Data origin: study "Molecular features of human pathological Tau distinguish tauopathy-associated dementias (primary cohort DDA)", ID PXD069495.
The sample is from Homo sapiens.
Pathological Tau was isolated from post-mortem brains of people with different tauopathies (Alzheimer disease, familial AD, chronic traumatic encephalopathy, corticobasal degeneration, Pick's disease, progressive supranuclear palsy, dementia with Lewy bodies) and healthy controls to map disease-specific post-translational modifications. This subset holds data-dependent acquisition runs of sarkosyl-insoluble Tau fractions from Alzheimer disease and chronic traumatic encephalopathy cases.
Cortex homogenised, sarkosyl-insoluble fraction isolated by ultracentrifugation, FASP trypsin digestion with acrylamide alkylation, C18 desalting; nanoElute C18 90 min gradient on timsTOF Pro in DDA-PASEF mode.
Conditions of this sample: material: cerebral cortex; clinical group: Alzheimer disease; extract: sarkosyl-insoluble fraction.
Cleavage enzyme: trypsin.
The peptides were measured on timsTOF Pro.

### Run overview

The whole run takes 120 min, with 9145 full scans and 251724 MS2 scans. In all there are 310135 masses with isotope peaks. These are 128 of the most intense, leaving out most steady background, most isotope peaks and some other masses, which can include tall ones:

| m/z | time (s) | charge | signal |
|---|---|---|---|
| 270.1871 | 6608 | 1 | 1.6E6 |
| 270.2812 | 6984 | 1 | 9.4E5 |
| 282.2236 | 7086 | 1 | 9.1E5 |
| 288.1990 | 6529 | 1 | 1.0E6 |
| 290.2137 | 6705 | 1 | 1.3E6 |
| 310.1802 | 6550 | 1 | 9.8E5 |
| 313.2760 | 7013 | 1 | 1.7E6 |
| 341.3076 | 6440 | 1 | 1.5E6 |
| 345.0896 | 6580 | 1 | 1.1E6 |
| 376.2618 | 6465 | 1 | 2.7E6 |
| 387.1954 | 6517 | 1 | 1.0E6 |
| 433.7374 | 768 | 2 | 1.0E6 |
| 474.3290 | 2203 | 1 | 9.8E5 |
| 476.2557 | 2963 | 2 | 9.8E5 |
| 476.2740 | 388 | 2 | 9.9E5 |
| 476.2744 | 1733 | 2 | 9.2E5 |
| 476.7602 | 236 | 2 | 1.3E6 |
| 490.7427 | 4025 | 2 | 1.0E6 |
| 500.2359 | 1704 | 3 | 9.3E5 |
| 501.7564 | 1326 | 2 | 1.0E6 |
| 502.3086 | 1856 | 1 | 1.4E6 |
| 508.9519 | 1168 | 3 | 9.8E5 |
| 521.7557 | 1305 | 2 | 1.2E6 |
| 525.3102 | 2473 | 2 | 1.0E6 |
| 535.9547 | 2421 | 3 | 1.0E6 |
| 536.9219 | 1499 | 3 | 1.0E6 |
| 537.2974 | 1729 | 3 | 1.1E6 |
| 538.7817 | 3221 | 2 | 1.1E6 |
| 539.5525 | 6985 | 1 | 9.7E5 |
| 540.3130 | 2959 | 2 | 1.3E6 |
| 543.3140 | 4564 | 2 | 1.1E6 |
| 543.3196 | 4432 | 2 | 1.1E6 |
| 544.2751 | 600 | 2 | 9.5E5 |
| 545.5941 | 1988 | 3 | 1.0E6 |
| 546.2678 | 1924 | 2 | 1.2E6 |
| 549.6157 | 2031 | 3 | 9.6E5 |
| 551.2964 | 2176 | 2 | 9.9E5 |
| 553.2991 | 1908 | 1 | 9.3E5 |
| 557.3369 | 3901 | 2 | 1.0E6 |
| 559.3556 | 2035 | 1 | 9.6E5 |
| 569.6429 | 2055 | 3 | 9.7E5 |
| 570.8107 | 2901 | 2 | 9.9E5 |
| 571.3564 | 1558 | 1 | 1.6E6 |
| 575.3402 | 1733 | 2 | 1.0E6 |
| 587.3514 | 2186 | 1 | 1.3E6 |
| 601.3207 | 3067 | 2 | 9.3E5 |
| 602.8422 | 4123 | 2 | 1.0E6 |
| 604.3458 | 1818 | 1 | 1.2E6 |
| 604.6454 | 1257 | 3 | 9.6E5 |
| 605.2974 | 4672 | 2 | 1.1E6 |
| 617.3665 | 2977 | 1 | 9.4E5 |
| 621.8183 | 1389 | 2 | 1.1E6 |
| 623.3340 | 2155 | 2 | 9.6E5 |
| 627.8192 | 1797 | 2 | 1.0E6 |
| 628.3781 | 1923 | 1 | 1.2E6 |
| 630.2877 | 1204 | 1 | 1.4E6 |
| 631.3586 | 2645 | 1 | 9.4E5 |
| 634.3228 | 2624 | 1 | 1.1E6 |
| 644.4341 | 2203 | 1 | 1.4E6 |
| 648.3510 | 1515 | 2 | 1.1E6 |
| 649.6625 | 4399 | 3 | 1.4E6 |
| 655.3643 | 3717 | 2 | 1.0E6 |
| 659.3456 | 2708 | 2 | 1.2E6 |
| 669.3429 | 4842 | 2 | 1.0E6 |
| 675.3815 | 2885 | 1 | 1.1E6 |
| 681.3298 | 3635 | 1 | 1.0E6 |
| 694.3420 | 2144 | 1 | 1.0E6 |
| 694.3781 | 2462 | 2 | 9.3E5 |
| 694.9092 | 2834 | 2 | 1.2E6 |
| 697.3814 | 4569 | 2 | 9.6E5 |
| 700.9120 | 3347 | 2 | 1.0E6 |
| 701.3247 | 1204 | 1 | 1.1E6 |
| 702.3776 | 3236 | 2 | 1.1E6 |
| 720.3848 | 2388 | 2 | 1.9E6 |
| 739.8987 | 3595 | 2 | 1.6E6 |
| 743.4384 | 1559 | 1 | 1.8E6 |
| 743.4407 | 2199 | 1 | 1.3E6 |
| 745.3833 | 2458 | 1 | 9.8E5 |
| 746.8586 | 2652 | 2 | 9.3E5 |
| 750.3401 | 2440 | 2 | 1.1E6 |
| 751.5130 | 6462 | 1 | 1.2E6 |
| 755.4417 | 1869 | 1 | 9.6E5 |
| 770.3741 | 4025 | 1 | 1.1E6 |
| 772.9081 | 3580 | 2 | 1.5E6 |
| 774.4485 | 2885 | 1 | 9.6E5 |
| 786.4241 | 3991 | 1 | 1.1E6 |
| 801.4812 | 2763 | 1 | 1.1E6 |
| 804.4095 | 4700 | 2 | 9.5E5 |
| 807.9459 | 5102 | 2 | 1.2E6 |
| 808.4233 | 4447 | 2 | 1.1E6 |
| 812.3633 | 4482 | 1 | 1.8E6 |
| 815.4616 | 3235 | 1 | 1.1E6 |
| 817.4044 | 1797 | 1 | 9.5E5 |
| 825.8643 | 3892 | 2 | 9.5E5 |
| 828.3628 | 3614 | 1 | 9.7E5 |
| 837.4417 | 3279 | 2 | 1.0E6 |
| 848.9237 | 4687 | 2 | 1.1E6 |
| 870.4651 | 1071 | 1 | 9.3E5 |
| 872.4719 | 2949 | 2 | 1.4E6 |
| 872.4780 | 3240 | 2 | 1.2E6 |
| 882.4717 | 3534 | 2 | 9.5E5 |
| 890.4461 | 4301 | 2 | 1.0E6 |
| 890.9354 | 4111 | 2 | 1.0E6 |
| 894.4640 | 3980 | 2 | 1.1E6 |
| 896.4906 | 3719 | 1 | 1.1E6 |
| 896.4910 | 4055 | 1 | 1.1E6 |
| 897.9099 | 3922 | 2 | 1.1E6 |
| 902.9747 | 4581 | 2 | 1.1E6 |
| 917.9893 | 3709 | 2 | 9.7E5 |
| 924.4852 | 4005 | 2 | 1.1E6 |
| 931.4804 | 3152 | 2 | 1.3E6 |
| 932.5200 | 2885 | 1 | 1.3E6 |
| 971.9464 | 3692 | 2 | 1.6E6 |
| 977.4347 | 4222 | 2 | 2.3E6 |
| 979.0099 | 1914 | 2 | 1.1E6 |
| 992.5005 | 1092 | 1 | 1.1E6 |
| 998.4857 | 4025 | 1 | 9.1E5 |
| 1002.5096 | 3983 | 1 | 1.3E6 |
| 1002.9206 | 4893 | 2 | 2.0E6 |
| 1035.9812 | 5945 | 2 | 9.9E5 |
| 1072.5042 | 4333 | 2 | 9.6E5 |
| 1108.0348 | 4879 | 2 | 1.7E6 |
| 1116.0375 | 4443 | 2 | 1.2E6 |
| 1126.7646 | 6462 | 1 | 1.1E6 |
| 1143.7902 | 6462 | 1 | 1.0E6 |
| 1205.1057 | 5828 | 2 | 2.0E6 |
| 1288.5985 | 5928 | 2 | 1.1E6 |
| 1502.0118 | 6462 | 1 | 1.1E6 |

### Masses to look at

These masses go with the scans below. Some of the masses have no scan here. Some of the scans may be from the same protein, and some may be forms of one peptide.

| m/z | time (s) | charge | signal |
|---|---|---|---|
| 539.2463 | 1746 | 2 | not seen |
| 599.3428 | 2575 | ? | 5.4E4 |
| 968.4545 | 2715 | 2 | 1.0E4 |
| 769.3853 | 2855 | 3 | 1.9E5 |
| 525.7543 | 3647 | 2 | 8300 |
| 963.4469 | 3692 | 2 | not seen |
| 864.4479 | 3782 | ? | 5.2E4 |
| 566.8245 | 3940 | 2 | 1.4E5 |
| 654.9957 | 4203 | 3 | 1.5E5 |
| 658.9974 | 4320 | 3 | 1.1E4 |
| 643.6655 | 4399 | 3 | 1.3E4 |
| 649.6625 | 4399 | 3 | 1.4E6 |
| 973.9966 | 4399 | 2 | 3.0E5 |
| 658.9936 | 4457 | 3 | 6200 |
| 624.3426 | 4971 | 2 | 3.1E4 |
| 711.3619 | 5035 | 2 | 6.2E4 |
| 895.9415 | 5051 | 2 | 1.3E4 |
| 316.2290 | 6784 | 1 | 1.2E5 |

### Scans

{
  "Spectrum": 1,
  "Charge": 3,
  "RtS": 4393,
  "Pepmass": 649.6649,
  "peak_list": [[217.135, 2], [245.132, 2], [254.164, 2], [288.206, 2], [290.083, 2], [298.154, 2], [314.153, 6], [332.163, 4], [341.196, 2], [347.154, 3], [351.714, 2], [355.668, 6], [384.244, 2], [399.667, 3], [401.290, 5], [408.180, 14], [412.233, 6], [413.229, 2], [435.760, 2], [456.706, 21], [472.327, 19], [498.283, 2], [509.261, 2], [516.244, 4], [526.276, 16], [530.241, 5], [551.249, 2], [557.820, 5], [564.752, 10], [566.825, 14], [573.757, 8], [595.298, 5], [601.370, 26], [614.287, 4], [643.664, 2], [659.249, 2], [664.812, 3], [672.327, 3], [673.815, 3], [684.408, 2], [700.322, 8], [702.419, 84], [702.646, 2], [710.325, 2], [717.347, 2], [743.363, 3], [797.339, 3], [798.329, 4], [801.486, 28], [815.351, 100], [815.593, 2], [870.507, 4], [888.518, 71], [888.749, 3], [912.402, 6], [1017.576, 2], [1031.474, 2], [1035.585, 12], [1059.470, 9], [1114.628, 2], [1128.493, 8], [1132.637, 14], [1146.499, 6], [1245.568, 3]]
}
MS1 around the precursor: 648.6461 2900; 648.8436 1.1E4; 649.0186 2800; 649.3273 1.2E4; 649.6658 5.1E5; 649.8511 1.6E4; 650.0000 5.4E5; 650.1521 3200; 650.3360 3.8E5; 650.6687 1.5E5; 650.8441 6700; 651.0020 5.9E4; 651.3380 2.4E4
Ranked matches:
1. RPSANC(pam)DPFSVTEALIR, 99%
Protein: Glutamine synthetase (GLUL, P15104)
Peak labels: PF-CO internal (217.135); PF internal (245.132); b2 (254.164); y2 (288.206); C(pam)D internal (290.083); PFS-H2O internal (314.153); PFS internal (332.163); b3 (341.196); y6^2 (351.714); b7-NH3^2 (399.667); y3 (401.290); b7^2 (408.180); b4 (412.233); y8-H2O^2 (435.760); b8^2 (456.706); y4 (472.327); a5 (498.283); b5 (526.276); b9^2 (530.241); y10-H2O^2 (557.820); b10-H2O^2 (564.752); y10^2 (566.825); b10^2 (573.757); y5 (601.370); b11-H2O^2 (614.287); precursor-H2O^3 (643.664); PSANC(pam)D internal (659.249); b12-H2O^2 (664.812); a6 (672.327); b12^2 (673.815); y6-H2O (684.408); b6 (700.322); y6 (702.419); b7-H2O (797.339); b7-NH3 (798.329); y7 (801.486); b7 (815.351); y8-H2O (870.507); y8 (888.518); b8 (912.402); y9-H2O (1017.576); a9 (1031.474); y9 (1035.585); b9 (1059.470); y10-H2O (1114.628); b10-H2O (1128.493); y10 (1132.637); b10 (1146.499); b11 (1245.568)

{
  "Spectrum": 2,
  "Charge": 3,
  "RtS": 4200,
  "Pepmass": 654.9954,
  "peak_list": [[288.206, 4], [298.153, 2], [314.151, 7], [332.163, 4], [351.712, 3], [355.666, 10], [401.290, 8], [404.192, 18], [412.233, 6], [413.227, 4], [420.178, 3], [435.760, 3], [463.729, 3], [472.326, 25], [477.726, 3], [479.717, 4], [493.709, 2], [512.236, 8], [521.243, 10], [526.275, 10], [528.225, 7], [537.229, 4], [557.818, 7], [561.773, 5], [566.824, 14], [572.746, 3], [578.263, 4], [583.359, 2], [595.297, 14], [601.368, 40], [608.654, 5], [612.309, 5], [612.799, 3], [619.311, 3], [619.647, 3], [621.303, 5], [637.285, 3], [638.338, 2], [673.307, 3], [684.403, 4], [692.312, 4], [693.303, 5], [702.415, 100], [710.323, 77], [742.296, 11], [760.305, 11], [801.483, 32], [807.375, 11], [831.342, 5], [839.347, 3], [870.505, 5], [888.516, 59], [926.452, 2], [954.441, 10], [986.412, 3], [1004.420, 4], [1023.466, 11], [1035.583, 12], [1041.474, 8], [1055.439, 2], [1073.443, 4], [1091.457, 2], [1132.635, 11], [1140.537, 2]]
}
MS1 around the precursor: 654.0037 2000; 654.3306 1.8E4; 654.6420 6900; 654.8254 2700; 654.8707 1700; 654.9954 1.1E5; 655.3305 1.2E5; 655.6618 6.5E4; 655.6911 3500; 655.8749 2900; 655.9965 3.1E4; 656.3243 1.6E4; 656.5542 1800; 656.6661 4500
Ranked matches: no reliable match

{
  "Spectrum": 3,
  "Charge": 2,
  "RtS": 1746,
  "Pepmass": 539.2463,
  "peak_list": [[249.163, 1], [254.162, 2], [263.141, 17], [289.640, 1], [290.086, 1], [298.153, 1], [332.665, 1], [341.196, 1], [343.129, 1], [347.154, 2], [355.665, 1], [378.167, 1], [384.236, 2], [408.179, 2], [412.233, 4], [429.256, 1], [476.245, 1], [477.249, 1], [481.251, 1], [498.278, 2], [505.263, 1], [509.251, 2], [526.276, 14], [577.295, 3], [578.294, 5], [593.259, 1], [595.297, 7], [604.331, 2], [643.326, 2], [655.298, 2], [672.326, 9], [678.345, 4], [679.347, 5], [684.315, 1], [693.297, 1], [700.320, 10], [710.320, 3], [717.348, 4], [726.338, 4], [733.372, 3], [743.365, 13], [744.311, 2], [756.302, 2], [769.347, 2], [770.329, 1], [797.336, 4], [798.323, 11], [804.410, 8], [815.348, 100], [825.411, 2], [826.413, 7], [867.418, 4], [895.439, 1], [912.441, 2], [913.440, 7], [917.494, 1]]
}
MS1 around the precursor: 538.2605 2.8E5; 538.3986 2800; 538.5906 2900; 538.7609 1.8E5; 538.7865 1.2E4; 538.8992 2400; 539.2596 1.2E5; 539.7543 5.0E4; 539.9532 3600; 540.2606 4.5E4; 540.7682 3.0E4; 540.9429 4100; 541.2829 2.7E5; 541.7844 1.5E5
Against scan 1, the neutral mass is about 869.49 Da lighter. The peaks in common include that scan's b2, b3, b4, b5, b6, b7 and b7^2. Moved by the same mass: scan 1's y10 to 263.141 (y2 here).
Ranked matches:
1. RPSANC(pam)DPF, 99%
Protein: Glutamine synthetase (GLUL, P15104)
Peak labels: b2 (254.162); y2 (263.141); b3 (341.196); y3 (378.167); a4 (384.236); b7^2 (408.179); b4 (412.233); a5 (498.278); b5-NH3 (509.251); b5 (526.276); a6 (672.326); b6 (700.320); b7-H2O (797.336); b7-NH3 (798.323); b7 (815.348)

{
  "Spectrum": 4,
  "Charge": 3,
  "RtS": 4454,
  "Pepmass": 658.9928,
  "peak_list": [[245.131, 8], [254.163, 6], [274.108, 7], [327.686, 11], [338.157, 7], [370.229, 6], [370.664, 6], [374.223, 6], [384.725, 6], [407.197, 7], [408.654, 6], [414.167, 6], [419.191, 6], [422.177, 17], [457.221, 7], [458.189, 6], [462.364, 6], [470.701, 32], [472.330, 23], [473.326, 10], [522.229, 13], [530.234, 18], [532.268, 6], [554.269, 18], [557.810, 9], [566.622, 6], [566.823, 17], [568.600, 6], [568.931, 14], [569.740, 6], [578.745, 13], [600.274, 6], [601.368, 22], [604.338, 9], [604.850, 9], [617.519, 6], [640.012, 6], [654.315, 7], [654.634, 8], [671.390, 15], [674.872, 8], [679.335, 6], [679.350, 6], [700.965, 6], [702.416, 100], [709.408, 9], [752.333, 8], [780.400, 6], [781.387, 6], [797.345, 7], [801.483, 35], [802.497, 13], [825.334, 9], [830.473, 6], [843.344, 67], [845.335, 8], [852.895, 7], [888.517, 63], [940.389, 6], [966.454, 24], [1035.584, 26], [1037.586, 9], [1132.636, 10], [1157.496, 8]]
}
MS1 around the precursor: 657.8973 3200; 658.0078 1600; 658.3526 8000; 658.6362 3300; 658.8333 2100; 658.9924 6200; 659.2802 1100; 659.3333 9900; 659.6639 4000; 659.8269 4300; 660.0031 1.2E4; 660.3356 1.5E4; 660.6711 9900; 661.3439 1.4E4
Compared with scan 1, this peptide measures about 27.98 Da heavier. Shared peaks include scan 1's y4, y5, y6, y7, y8, y9, y10 and y10^2. Shifted by that mass, divided by the ion's charge: scan 1's b5 to 554.269, b7 to 843.344, b7^2 to 422.177, b8 to 940.389, b8^2 to 470.701.
Ranked matches:
1. (fo)-RPSANC(pam)DPFSVTEALIR, 65%
2. RPS(fo)ANC(pam)DPFSVTEALIR, 25%
The peaks do not settle the modification site.
Protein: Glutamine synthetase (GLUL, P15104)
Peak labels for the leading candidate: PF internal (245.131); a2 (254.163); b7^2 (422.177); b8^2 (470.701); y4 (472.330); b5 (554.269); y10^2 (566.823); b10-H2O^2 (578.745); y5 (601.368); y6 (702.416); b13^2 (752.333); y7 (801.483); b7-H2O (825.334); b7 (843.344); y8 (888.517); b8 (940.389); y9 (1035.584); y10 (1132.636)

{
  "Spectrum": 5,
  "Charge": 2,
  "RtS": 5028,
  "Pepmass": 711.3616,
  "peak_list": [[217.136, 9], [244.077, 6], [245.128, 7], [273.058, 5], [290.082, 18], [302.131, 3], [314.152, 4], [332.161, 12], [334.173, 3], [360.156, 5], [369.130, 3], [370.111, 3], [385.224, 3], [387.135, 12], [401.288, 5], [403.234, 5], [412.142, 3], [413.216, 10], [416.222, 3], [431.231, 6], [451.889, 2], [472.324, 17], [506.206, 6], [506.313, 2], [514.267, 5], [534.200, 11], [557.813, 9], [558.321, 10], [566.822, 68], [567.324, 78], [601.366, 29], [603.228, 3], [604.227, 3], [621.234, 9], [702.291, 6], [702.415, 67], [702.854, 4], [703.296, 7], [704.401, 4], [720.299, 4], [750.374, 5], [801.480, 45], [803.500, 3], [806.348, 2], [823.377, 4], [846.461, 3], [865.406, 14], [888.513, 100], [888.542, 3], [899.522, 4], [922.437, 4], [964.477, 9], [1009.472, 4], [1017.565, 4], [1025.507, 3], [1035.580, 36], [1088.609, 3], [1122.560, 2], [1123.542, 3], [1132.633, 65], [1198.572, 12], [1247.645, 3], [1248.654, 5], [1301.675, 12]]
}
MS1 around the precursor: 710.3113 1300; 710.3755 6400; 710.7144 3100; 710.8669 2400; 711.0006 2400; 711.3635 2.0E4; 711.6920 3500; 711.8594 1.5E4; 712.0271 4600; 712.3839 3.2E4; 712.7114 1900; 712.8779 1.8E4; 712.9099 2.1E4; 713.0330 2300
Compared with scan 1, the neutral mass is about 525.26 Da lighter. Recurring here: scan 1's y4, y5, y6, y7, y8, y9, y10 and y10^2. Moved by the same mass: scan 1's b7 to 290.082 (b2 here), b8 to 387.135 (b3 here), b9 to 534.200 (b4 here), b10 to 621.234 (b5 here), b11 to 720.299 (b6 here).
Ranked matches:
1. C(pam)DPFSVTEALIR, 99%
Protein: Glutamine synthetase (GLUL, P15104)
Peak labels: PF internal (245.128); b2 (290.082); PFS-H2O internal (314.152); PFS internal (332.161); FSV internal (334.173); DPF internal (360.156); b3 (387.135); y3 (401.288); PFSV internal (431.231); y4 (472.324); a4 (506.206); b4 (534.200); y10-H2O^2 (557.813); y10^2 (566.822); y10^2 M+1 (567.324); y5 (601.366); b5-H2O (603.228); b5 (621.234); b6-H2O (702.291); y6 (702.415); b6 (720.299); y7 (801.480); y8 (888.513); y9-H2O (1017.565); y9 (1035.580); y10 (1132.633)

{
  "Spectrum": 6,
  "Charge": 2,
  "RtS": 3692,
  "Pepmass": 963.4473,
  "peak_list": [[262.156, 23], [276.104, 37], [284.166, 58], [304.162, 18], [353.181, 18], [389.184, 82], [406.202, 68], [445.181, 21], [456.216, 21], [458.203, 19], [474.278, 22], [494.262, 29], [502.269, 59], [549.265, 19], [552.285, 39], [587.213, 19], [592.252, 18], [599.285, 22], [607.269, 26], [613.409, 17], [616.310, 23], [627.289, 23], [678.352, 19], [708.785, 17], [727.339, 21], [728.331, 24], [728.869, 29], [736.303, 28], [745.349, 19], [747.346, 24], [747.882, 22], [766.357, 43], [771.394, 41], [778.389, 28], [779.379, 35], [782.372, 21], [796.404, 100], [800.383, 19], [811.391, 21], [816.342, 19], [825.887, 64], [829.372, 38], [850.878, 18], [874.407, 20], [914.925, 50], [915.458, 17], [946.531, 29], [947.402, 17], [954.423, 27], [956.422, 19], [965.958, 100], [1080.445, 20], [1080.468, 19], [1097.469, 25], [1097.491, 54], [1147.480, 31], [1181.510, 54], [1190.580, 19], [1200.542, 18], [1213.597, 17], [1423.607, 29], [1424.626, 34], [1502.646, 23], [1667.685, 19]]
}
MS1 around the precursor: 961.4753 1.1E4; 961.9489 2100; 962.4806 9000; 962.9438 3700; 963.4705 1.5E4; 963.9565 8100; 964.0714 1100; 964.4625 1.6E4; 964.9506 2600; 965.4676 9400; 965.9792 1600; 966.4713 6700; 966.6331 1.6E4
Ranked matches: no reliable match

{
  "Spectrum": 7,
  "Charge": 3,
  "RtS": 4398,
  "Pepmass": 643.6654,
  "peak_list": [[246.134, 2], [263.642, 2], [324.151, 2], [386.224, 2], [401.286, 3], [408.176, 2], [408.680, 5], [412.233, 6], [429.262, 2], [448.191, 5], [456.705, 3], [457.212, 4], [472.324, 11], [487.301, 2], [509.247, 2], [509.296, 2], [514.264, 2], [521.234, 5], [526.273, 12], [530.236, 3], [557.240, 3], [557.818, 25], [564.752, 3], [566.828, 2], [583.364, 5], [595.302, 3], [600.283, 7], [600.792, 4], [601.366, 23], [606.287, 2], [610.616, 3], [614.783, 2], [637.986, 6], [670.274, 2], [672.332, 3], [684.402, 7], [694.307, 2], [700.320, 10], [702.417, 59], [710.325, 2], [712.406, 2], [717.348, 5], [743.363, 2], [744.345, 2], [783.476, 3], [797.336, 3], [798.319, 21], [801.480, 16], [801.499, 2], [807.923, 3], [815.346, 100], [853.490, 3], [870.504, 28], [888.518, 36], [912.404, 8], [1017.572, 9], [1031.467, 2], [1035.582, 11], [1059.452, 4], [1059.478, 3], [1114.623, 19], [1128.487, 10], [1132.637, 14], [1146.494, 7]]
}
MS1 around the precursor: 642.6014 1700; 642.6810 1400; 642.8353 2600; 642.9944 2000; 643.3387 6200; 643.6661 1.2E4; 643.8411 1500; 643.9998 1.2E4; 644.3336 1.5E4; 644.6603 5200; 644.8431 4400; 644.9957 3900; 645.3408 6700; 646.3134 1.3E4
Compared with scan 1, the neutral mass is about 18.00 Da lighter. The peaks in common include that scan's b8^2, b9, b9^2, y3, y4, y5, y6 and y7. Moved by the same mass, divided by the ion's charge: scan 1's b10 to 1128.487, b10^2 to 564.752, y8 to 870.504, y9 to 1017.572, y10 to 1114.623.
Ranked matches:
1. RPSANC(pam)DPFS(-h2o)VTEALIR, 90%
Protein: Glutamine synthetase (GLUL, P15104)
Peak labels: b5^2 (263.642); y3 (401.286); b7^2 (408.176); b4 (412.233); b8-NH3^2 (448.191); b8^2 (456.705); y4 (472.324); b5-NH3 (509.247); y9^2 (509.296); PFS(-h2o)VT internal (514.264); b9-H2O^2 (521.234); b5 (526.273); b9^2 (530.236); y10^2 (557.818); b10^2 (564.752); y5 (601.366); precursor-NH3^3 (637.986); y6-H2O (684.402); b6 (700.320); y6 (702.417); y7-H2O (783.476); b7-H2O (797.336); b7-NH3 (798.319); y7 (801.480); b7 (815.346); y8 (870.504); b8 (912.404); y9 (1017.572); a9 (1031.467); b9 (1059.478); y10 (1114.623); b10 (1128.487)

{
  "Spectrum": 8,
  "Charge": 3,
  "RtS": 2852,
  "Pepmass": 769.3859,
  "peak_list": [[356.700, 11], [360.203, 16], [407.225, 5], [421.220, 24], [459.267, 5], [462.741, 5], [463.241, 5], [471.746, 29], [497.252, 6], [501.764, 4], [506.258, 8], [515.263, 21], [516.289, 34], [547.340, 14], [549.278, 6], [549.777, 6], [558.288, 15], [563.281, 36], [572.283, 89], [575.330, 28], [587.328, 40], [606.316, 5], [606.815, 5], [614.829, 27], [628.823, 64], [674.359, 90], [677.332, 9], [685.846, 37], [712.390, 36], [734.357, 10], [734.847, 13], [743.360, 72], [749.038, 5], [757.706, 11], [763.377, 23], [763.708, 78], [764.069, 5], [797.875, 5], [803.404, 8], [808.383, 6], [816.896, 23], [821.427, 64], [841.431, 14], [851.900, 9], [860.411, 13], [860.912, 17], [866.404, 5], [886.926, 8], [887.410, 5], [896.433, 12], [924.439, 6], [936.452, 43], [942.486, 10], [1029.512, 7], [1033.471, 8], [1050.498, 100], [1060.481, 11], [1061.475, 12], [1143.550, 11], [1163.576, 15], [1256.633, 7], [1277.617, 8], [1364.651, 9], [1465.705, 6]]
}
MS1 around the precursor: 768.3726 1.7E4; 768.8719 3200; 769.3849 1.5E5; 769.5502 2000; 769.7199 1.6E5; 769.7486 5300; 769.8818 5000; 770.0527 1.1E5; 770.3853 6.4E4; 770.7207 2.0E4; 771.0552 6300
Ranked matches:
1. RLTGFHETSNINDFSAGVANR, 99%
Protein: Glutamine synthetase (GLUL, P15104)
Peak labels: b6^2 (356.700); y3 (360.203); b7^2 (421.220); y4 (459.267); b8-H2O^2 (462.741); b8-H2O^2 M+1 (463.241); b8^2 (471.746); b9-H2O^2 (506.258); b9^2 (515.263); y5 (516.289); b10-H2O^2 (563.281); b10^2 (572.283); b5 (575.330); y6 (587.328); b11^2 (628.823); y7 (674.359); b12-NH3^2 (677.332); b12^2 (685.846); b6 (712.390); b13-H2O^2 (734.357); b13-NH3^2 (734.847); b13^2 (743.360); precursor-H2O^3 (763.377); precursor-NH3^3 (763.708); y15^2 (797.875); y8-H2O (803.404); b14-NH3^2 (808.383); b14^2 (816.896); y8 (821.427); b7 (841.431); b15-NH3^2 (851.900); b15^2 (860.411); b15^2 M+1 (860.912); y16^2 (866.404); b16-H2O^2 (886.926); b16-NH3^2 (887.410); b17^2 (924.439); y9 (936.452); b8 (942.486); b9 (1029.512); y10-NH3 (1033.471); y10 (1050.498); b10 (1143.550); y11 (1163.576); b11 (1256.633); y12 (1277.617); y13 (1364.651); y14 (1465.705)

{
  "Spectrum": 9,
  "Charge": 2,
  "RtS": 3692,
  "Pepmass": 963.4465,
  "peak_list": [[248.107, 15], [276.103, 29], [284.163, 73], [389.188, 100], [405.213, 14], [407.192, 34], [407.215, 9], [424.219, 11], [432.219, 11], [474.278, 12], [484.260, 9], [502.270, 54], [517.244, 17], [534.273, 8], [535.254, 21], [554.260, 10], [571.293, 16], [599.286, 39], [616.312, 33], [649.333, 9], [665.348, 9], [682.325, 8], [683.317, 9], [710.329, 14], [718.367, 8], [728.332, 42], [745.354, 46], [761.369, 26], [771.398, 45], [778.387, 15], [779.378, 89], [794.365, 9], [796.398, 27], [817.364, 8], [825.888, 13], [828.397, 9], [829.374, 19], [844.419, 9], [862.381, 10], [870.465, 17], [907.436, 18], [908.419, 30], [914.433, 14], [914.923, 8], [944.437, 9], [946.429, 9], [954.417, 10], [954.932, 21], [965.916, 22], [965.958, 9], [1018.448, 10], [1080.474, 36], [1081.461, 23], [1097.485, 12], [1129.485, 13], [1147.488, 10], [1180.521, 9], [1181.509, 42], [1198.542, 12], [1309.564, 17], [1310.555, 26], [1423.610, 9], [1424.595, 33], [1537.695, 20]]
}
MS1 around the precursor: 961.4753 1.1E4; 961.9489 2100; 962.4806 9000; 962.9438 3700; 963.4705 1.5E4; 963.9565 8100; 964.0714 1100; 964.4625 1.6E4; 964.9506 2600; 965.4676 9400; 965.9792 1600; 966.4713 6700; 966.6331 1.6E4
Ranked matches:
1. TC(pam)LLNETGDEPFQ(-nh3)YKN, 55%
2. TC(pam)LLNETGDEPFQYKN(-nh3), 15%
The peaks do not settle the modification site.
Protein: Glutamine synthetase (GLUL, P15104), if the peptide is right
Peak labels for the leading candidate: a2 (248.107); b2 (276.103); b3 (389.188); y3-NH3 (407.192); y3 (424.219); a4 (474.278); b4-H2O (484.260); b4 (502.270); y4-H2O (517.244); y4 (535.254); b5-NH3 (599.286); b5 (616.312); y5 (682.325); b6-NH3 (728.332); b6 (745.354); y6 (779.378); y14-NH3^2 (817.364); y14^2 (825.888); b7-H2O (828.397); b7-NH3 (829.374); y7 (908.419); precursor-H2O^2 (954.417); precursor-NH3^2 (954.932); b9 (1018.448); y9 (1080.474); b10-H2O (1129.485); b10 (1147.488); y10 (1181.509); y11 (1310.555); y12 (1424.595); y13 (1537.695)

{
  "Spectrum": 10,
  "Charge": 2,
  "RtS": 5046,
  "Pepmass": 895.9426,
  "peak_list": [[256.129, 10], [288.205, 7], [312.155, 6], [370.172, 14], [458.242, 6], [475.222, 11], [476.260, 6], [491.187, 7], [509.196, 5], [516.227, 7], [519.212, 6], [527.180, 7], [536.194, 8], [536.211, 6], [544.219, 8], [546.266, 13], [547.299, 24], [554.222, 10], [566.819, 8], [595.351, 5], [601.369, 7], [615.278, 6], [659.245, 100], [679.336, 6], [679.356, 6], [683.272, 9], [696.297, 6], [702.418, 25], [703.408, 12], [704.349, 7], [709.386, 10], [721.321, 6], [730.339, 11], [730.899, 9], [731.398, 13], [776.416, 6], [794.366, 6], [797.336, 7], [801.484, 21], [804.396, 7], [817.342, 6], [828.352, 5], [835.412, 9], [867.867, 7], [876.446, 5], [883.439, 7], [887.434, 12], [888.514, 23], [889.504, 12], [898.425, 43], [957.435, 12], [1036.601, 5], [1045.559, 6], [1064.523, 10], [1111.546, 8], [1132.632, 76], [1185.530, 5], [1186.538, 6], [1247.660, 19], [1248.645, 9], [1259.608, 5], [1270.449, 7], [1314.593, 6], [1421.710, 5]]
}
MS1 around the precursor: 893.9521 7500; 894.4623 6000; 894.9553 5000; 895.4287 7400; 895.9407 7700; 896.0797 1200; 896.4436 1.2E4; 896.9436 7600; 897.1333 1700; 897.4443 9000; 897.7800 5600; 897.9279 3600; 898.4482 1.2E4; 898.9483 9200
Against scan 1, this peptide measures about 156.10 Da lighter. Shared peaks include that scan's y2, y5, y6, y7, y8, y10 and y10^2. Moved by the same mass: that scan's b4 to 256.129 (b3 here), b5 to 370.172 (b4 here), b6 to 544.219 (b5 here), b7 to 659.245 (b6 here).
Ranked matches:
1. PSANC(pam)DPFSVTEALIR, 99%
Protein: Glutamine synthetase (GLUL, P15104)
Peak labels: b3 (256.129); y2 (288.205); b4 (370.172); a5 (516.227); b5 (544.219); y10^2 (566.819); y5 (601.369); b6 (659.245); y6 (702.418); y7 (801.484); precursor-NH3^2 (887.434); y8 (888.514); y10 (1132.632); y11 (1247.660); y12 (1421.710)

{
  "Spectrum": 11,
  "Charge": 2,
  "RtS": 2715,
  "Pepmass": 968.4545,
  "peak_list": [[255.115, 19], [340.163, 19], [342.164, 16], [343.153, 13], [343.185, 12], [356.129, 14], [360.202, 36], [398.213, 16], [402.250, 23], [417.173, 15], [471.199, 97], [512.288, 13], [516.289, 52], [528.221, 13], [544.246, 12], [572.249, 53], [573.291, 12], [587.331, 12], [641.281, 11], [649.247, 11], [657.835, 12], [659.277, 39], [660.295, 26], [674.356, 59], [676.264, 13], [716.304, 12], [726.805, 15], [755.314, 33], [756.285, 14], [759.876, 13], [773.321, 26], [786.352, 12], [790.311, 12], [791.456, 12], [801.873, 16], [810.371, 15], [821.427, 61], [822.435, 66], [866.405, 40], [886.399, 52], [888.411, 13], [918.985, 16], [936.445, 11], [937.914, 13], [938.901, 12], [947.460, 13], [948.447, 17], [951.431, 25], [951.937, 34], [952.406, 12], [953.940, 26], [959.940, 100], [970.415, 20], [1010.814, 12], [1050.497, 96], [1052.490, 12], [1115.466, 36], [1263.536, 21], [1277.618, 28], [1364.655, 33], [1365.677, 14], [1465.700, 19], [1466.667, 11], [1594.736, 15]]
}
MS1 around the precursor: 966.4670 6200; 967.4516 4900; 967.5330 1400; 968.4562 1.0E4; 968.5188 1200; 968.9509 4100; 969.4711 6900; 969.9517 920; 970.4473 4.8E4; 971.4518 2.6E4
Against scan 8, the neutral mass is about 370.24 Da lighter. The peaks in common include that scan's y7, y8, y9, y10, y12, y13, y14 and y16^2. Shifted by that mass: scan 8's b7 to 471.199 (b4 here), b8 to 572.249 (b5 here), b9 to 659.277 (b6 here), b10 to 773.321 (b7 here), b11 to 886.399 (b8 here).
Ranked matches:
1. GFHETSNINDFSAGVANR, 99%
Protein: Glutamine synthetase (GLUL, P15104)
Peak labels: y3 (360.202); b4 (471.199); y5 (516.289); b5 (572.249); y11-H2O^2 (573.291); y6 (587.331); b6 (659.277); y7 (674.356); b7-H2O (755.314); b7 (773.321); y8 (821.427); y16^2 (866.405); b8 (886.399); y9 (936.445); precursor-NH3^2 (959.940); y10 (1050.497); b10 (1115.466); y12 (1277.618); y13 (1364.655); y14 (1465.700); y15 (1594.736)

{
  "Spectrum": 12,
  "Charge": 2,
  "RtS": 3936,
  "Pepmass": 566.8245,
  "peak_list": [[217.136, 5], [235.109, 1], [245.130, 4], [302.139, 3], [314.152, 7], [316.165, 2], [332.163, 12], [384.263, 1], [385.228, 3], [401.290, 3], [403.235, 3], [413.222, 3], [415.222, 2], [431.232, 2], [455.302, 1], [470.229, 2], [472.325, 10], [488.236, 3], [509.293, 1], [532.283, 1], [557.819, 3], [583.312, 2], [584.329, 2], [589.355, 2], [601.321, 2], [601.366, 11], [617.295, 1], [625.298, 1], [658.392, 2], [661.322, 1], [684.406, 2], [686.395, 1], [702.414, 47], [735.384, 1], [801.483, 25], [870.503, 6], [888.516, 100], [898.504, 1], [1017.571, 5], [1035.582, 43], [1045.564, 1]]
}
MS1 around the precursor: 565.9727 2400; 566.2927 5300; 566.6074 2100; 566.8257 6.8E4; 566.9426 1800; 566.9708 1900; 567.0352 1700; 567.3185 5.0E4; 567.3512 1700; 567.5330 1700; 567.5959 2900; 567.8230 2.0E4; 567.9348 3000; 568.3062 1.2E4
Compared with scan 5, the neutral mass is about 289.07 Da lighter. Recurring here: that scan's y3, y4, y5, y6, y7, y8 and y9. Moved by the same mass: that scan's b4 to 245.130 (b2 here), b5 to 332.163 (b3 here), b6 to 431.232 (b4 here).
Ranked matches:
1. PFSVTEALIR, 99%
Protein: Glutamine synthetase (GLUL, P15104)
Peak labels: a2 (217.136); FS internal (235.109); b2 (245.130); b3-H2O (314.152); b3 (332.163); y3-NH3 (384.263); y3 (401.290); a4 (403.235); b4-H2O (413.222); TEAL internal (415.222); b4 (431.232); y4-NH3 (455.302); y4 (472.325); y9-H2O^2 (509.293); b5 (532.283); precursor-H2O^2 (557.819); y5-NH3 (584.329); y5 (601.366); b6 (661.322); y6-H2O (684.406); y6 (702.414); y7 (801.483); y8-H2O (870.503); y8 (888.516); y9-H2O (1017.571); y9 (1035.582)

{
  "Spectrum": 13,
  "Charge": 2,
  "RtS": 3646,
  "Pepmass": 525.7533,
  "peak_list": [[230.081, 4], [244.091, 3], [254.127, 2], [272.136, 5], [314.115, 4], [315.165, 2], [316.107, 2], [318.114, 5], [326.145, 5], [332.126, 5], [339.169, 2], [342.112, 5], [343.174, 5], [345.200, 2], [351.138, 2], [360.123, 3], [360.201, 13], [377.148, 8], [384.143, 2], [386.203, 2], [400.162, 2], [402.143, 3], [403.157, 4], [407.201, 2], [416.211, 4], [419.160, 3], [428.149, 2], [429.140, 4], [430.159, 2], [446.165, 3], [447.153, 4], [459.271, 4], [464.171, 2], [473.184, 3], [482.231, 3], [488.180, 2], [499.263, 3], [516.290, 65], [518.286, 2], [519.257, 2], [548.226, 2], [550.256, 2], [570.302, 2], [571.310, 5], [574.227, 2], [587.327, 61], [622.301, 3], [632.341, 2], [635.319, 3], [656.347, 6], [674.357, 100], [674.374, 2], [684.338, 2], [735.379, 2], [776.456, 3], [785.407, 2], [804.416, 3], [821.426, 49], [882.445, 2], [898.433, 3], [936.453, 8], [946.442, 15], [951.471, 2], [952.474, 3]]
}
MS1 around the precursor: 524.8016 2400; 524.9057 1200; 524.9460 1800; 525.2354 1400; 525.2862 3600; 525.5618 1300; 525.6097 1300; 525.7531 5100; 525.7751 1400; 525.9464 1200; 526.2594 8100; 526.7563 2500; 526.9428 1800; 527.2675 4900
Compared with scan 11, this peptide measures about 885.40 Da lighter. The peaks in common include scan 11's y3, y5, y6, y7, y8 and y9.
Ranked matches:
1. NDFSAGVANR, 99%
Protein: Glutamine synthetase (GLUL, P15104)
Peak labels: b2 (230.081); y2-NH3 (272.136); SAGV internal (315.165); y3-NH3 (343.174); b3-NH3 (360.123); y3 (360.201); b3 (377.148); b4-H2O (446.165); b4-NH3 (447.153); y4 (459.271); b4 (464.171); y5-NH3 (499.263); y5 (516.290); y6-NH3 (570.302); b6-H2O (574.227); y6 (587.327); y7-H2O (656.347); y7 (674.357); y8-NH3 (804.416); y8 (821.426); y9 (936.453)

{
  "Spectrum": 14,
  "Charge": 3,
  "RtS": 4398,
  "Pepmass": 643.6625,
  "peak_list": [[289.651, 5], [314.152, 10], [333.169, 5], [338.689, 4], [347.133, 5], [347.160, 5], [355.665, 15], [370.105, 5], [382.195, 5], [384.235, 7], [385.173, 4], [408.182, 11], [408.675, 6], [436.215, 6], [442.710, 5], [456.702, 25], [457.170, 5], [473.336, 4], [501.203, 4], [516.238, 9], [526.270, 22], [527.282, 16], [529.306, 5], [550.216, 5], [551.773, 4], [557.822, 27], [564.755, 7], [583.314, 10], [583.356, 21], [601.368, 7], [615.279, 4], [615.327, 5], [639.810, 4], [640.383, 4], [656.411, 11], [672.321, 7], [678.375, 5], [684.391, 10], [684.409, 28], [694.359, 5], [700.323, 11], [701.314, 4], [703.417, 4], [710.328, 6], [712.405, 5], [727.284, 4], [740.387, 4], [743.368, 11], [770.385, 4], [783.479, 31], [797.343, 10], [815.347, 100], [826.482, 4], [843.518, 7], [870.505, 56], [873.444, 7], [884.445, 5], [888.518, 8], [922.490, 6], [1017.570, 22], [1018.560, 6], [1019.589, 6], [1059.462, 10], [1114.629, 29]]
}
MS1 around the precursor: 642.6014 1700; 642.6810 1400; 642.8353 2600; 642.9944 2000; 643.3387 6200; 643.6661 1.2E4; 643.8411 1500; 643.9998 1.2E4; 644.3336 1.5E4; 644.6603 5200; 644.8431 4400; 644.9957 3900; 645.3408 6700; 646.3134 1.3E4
Same precursor as scan 7 and at about the same time. A modification may sit on another residue here, which would move the fragments between the two sites. Recurring here: scan 7's b7^2, b8^2, b9, y5, y8, y9, y10 and y10^2.
Ranked matches:
1. RPSANC(pam)DPFSVT(-h2o)EALIR, 70%
2. RPSANC(pam)DPFSVTE(-h2o)ALIR, 15%
The peaks do not settle the modification site.
Protein: Glutamine synthetase (GLUL, P15104)
Peak labels for the leading candidate: b7^2 (408.182); b8^2 (456.702); b5 (526.270); y10^2 (557.822); b10-H2O^2 (564.755); y5-H2O (583.356); y5 (601.368); y11^2 (615.327); a6 (672.321); y6 (684.409); b6 (700.323); y7 (783.479); b7-H2O (797.343); b7 (815.347); y8 (870.505); y9 (1017.570); b9 (1059.462); y10 (1114.629)

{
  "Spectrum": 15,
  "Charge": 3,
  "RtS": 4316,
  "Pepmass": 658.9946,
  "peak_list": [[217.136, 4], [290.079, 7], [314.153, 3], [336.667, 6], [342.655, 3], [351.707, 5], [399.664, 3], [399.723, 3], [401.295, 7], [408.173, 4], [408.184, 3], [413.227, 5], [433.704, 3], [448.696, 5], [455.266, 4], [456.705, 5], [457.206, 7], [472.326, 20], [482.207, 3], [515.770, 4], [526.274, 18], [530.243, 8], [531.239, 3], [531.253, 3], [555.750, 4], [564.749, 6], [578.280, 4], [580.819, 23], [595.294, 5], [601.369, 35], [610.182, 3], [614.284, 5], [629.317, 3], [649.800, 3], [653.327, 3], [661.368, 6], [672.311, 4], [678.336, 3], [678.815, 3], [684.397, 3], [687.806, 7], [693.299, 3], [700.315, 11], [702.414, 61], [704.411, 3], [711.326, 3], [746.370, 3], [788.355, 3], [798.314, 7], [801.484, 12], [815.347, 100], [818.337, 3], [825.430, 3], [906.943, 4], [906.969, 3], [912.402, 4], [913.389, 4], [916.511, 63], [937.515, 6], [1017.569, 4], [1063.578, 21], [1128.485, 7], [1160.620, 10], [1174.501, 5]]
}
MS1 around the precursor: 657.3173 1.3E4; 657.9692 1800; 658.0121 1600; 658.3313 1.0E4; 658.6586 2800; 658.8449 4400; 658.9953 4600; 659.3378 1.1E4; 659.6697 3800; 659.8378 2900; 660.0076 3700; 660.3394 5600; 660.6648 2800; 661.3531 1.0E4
Against scan 1, the neutral mass is about 27.99 Da heavier. Shared peaks include that scan's b8, b8^2, b9^2, y4, y5, y6, y6^2 and y7. Shifted by that mass, divided by the ion's charge: that scan's b10 to 1174.501, b12^2 to 687.806, y8 to 916.511, y9 to 1063.578, y10 to 1160.620.
Ranked matches:
1. RPSANC(pam)DPFS(fo)VTEALIR, 90%
Protein: Glutamine synthetase (GLUL, P15104)
Peak labels: C(pam)D internal (290.079); y6^2 (351.707); b7-NH3^2 (399.664); b7^2 (408.173); b8^2 (456.705); y4 (472.326); b5 (526.274); b9^2 (530.243); y10^2 (580.819); y5 (601.369); precursor-NH3^3 (653.327); b12-H2O^2 (678.815); y6-H2O (684.397); b12^2 (687.806); b6 (700.315); y6 (702.414); b7-NH3 (798.314); y7 (801.484); b7 (815.347); b8 (912.402); y8 (916.511); y9 (1063.578); y10 (1160.620); b10 (1174.501)

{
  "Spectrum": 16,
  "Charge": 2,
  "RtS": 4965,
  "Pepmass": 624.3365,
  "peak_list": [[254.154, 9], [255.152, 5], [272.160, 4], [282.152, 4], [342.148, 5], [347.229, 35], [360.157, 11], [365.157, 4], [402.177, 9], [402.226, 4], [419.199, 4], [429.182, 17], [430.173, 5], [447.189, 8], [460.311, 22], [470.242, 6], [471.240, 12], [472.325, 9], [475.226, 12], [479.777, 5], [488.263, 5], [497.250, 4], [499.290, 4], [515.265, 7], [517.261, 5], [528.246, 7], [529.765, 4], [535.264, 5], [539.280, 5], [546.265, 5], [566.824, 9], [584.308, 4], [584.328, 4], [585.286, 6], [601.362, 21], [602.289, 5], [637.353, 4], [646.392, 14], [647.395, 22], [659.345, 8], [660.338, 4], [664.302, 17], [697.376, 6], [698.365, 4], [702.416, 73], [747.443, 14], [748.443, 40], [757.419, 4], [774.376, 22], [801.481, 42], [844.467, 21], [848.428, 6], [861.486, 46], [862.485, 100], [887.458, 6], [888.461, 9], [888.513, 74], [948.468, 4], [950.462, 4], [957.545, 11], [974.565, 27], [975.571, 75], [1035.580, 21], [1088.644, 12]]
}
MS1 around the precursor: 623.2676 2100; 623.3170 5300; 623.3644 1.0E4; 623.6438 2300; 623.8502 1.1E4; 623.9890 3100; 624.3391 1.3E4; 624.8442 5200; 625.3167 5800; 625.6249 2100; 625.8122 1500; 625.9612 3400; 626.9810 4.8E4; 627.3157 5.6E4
Against scan 12, this peptide measures about 115.02 Da heavier. The peaks in common include that scan's y4, y5, y6, y7, y8 and y9. Shifted by that mass: that scan's b2 to 360.157 (b3 here), b3 to 447.189 (b4 here), b4 to 546.265 (b5 here).
Ranked matches:
1. DPFSVTEALIR, 99%
Protein: Glutamine synthetase (GLUL, P15104)
Peak labels: b3-H2O (342.148); b3 (360.157); b4-H2O (429.182); b4 (447.189); y4 (472.325); b5-H2O (528.246); b5 (546.265); y10^2 (566.824); y5 (601.362); y6 (702.416); y7 (801.481); y8 (888.513); y9 (1035.580)

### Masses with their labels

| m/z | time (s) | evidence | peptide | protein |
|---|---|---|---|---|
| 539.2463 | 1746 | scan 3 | RPSANC(pam)DPF | GLUL |
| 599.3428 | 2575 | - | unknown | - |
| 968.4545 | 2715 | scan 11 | GFHETSNINDFSAGVANR | GLUL |
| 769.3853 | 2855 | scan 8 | RLTGFHETSNINDFSAGVANR | GLUL |
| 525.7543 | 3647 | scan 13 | NDFSAGVANR | GLUL |
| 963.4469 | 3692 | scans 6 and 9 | TC(pam)LLNETGDEPFQ(-nh3)YKN (uncertain) | GLUL, if the peptide is right |
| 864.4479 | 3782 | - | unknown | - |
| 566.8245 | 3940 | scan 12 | PFSVTEALIR | GLUL |
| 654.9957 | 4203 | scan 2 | unknown | - |
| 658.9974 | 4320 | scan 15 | RPSANC(pam)DPFS(fo)VTEALIR | GLUL |
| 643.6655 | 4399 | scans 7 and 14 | RPSANC(pam)DPFS(-h2o)VTEALIR | GLUL |
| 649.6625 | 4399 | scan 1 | RPSANC(pam)DPFSVTEALIR | GLUL |
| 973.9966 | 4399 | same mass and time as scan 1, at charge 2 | RPSANC(pam)DPFSVTEALIR | GLUL |
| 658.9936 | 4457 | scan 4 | (fo)-RPSANC(pam)DPFSVTEALIR (site uncertain) | GLUL |
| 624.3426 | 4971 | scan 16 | DPFSVTEALIR | GLUL |
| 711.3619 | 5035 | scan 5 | C(pam)DPFSVTEALIR | GLUL |
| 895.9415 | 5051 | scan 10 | PSANC(pam)DPFSVTEALIR | GLUL |
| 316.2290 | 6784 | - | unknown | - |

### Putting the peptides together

- Scans 1, 3, 4, 5, 7, 8, 10, 11, 12, 13, 14, 15 and 16: 9 peptides of Glutamine synthetase (GLUL, P15104). These scans cover residues 299-319 and 341-357 of its 373 residues. Scan 9 may belong here too.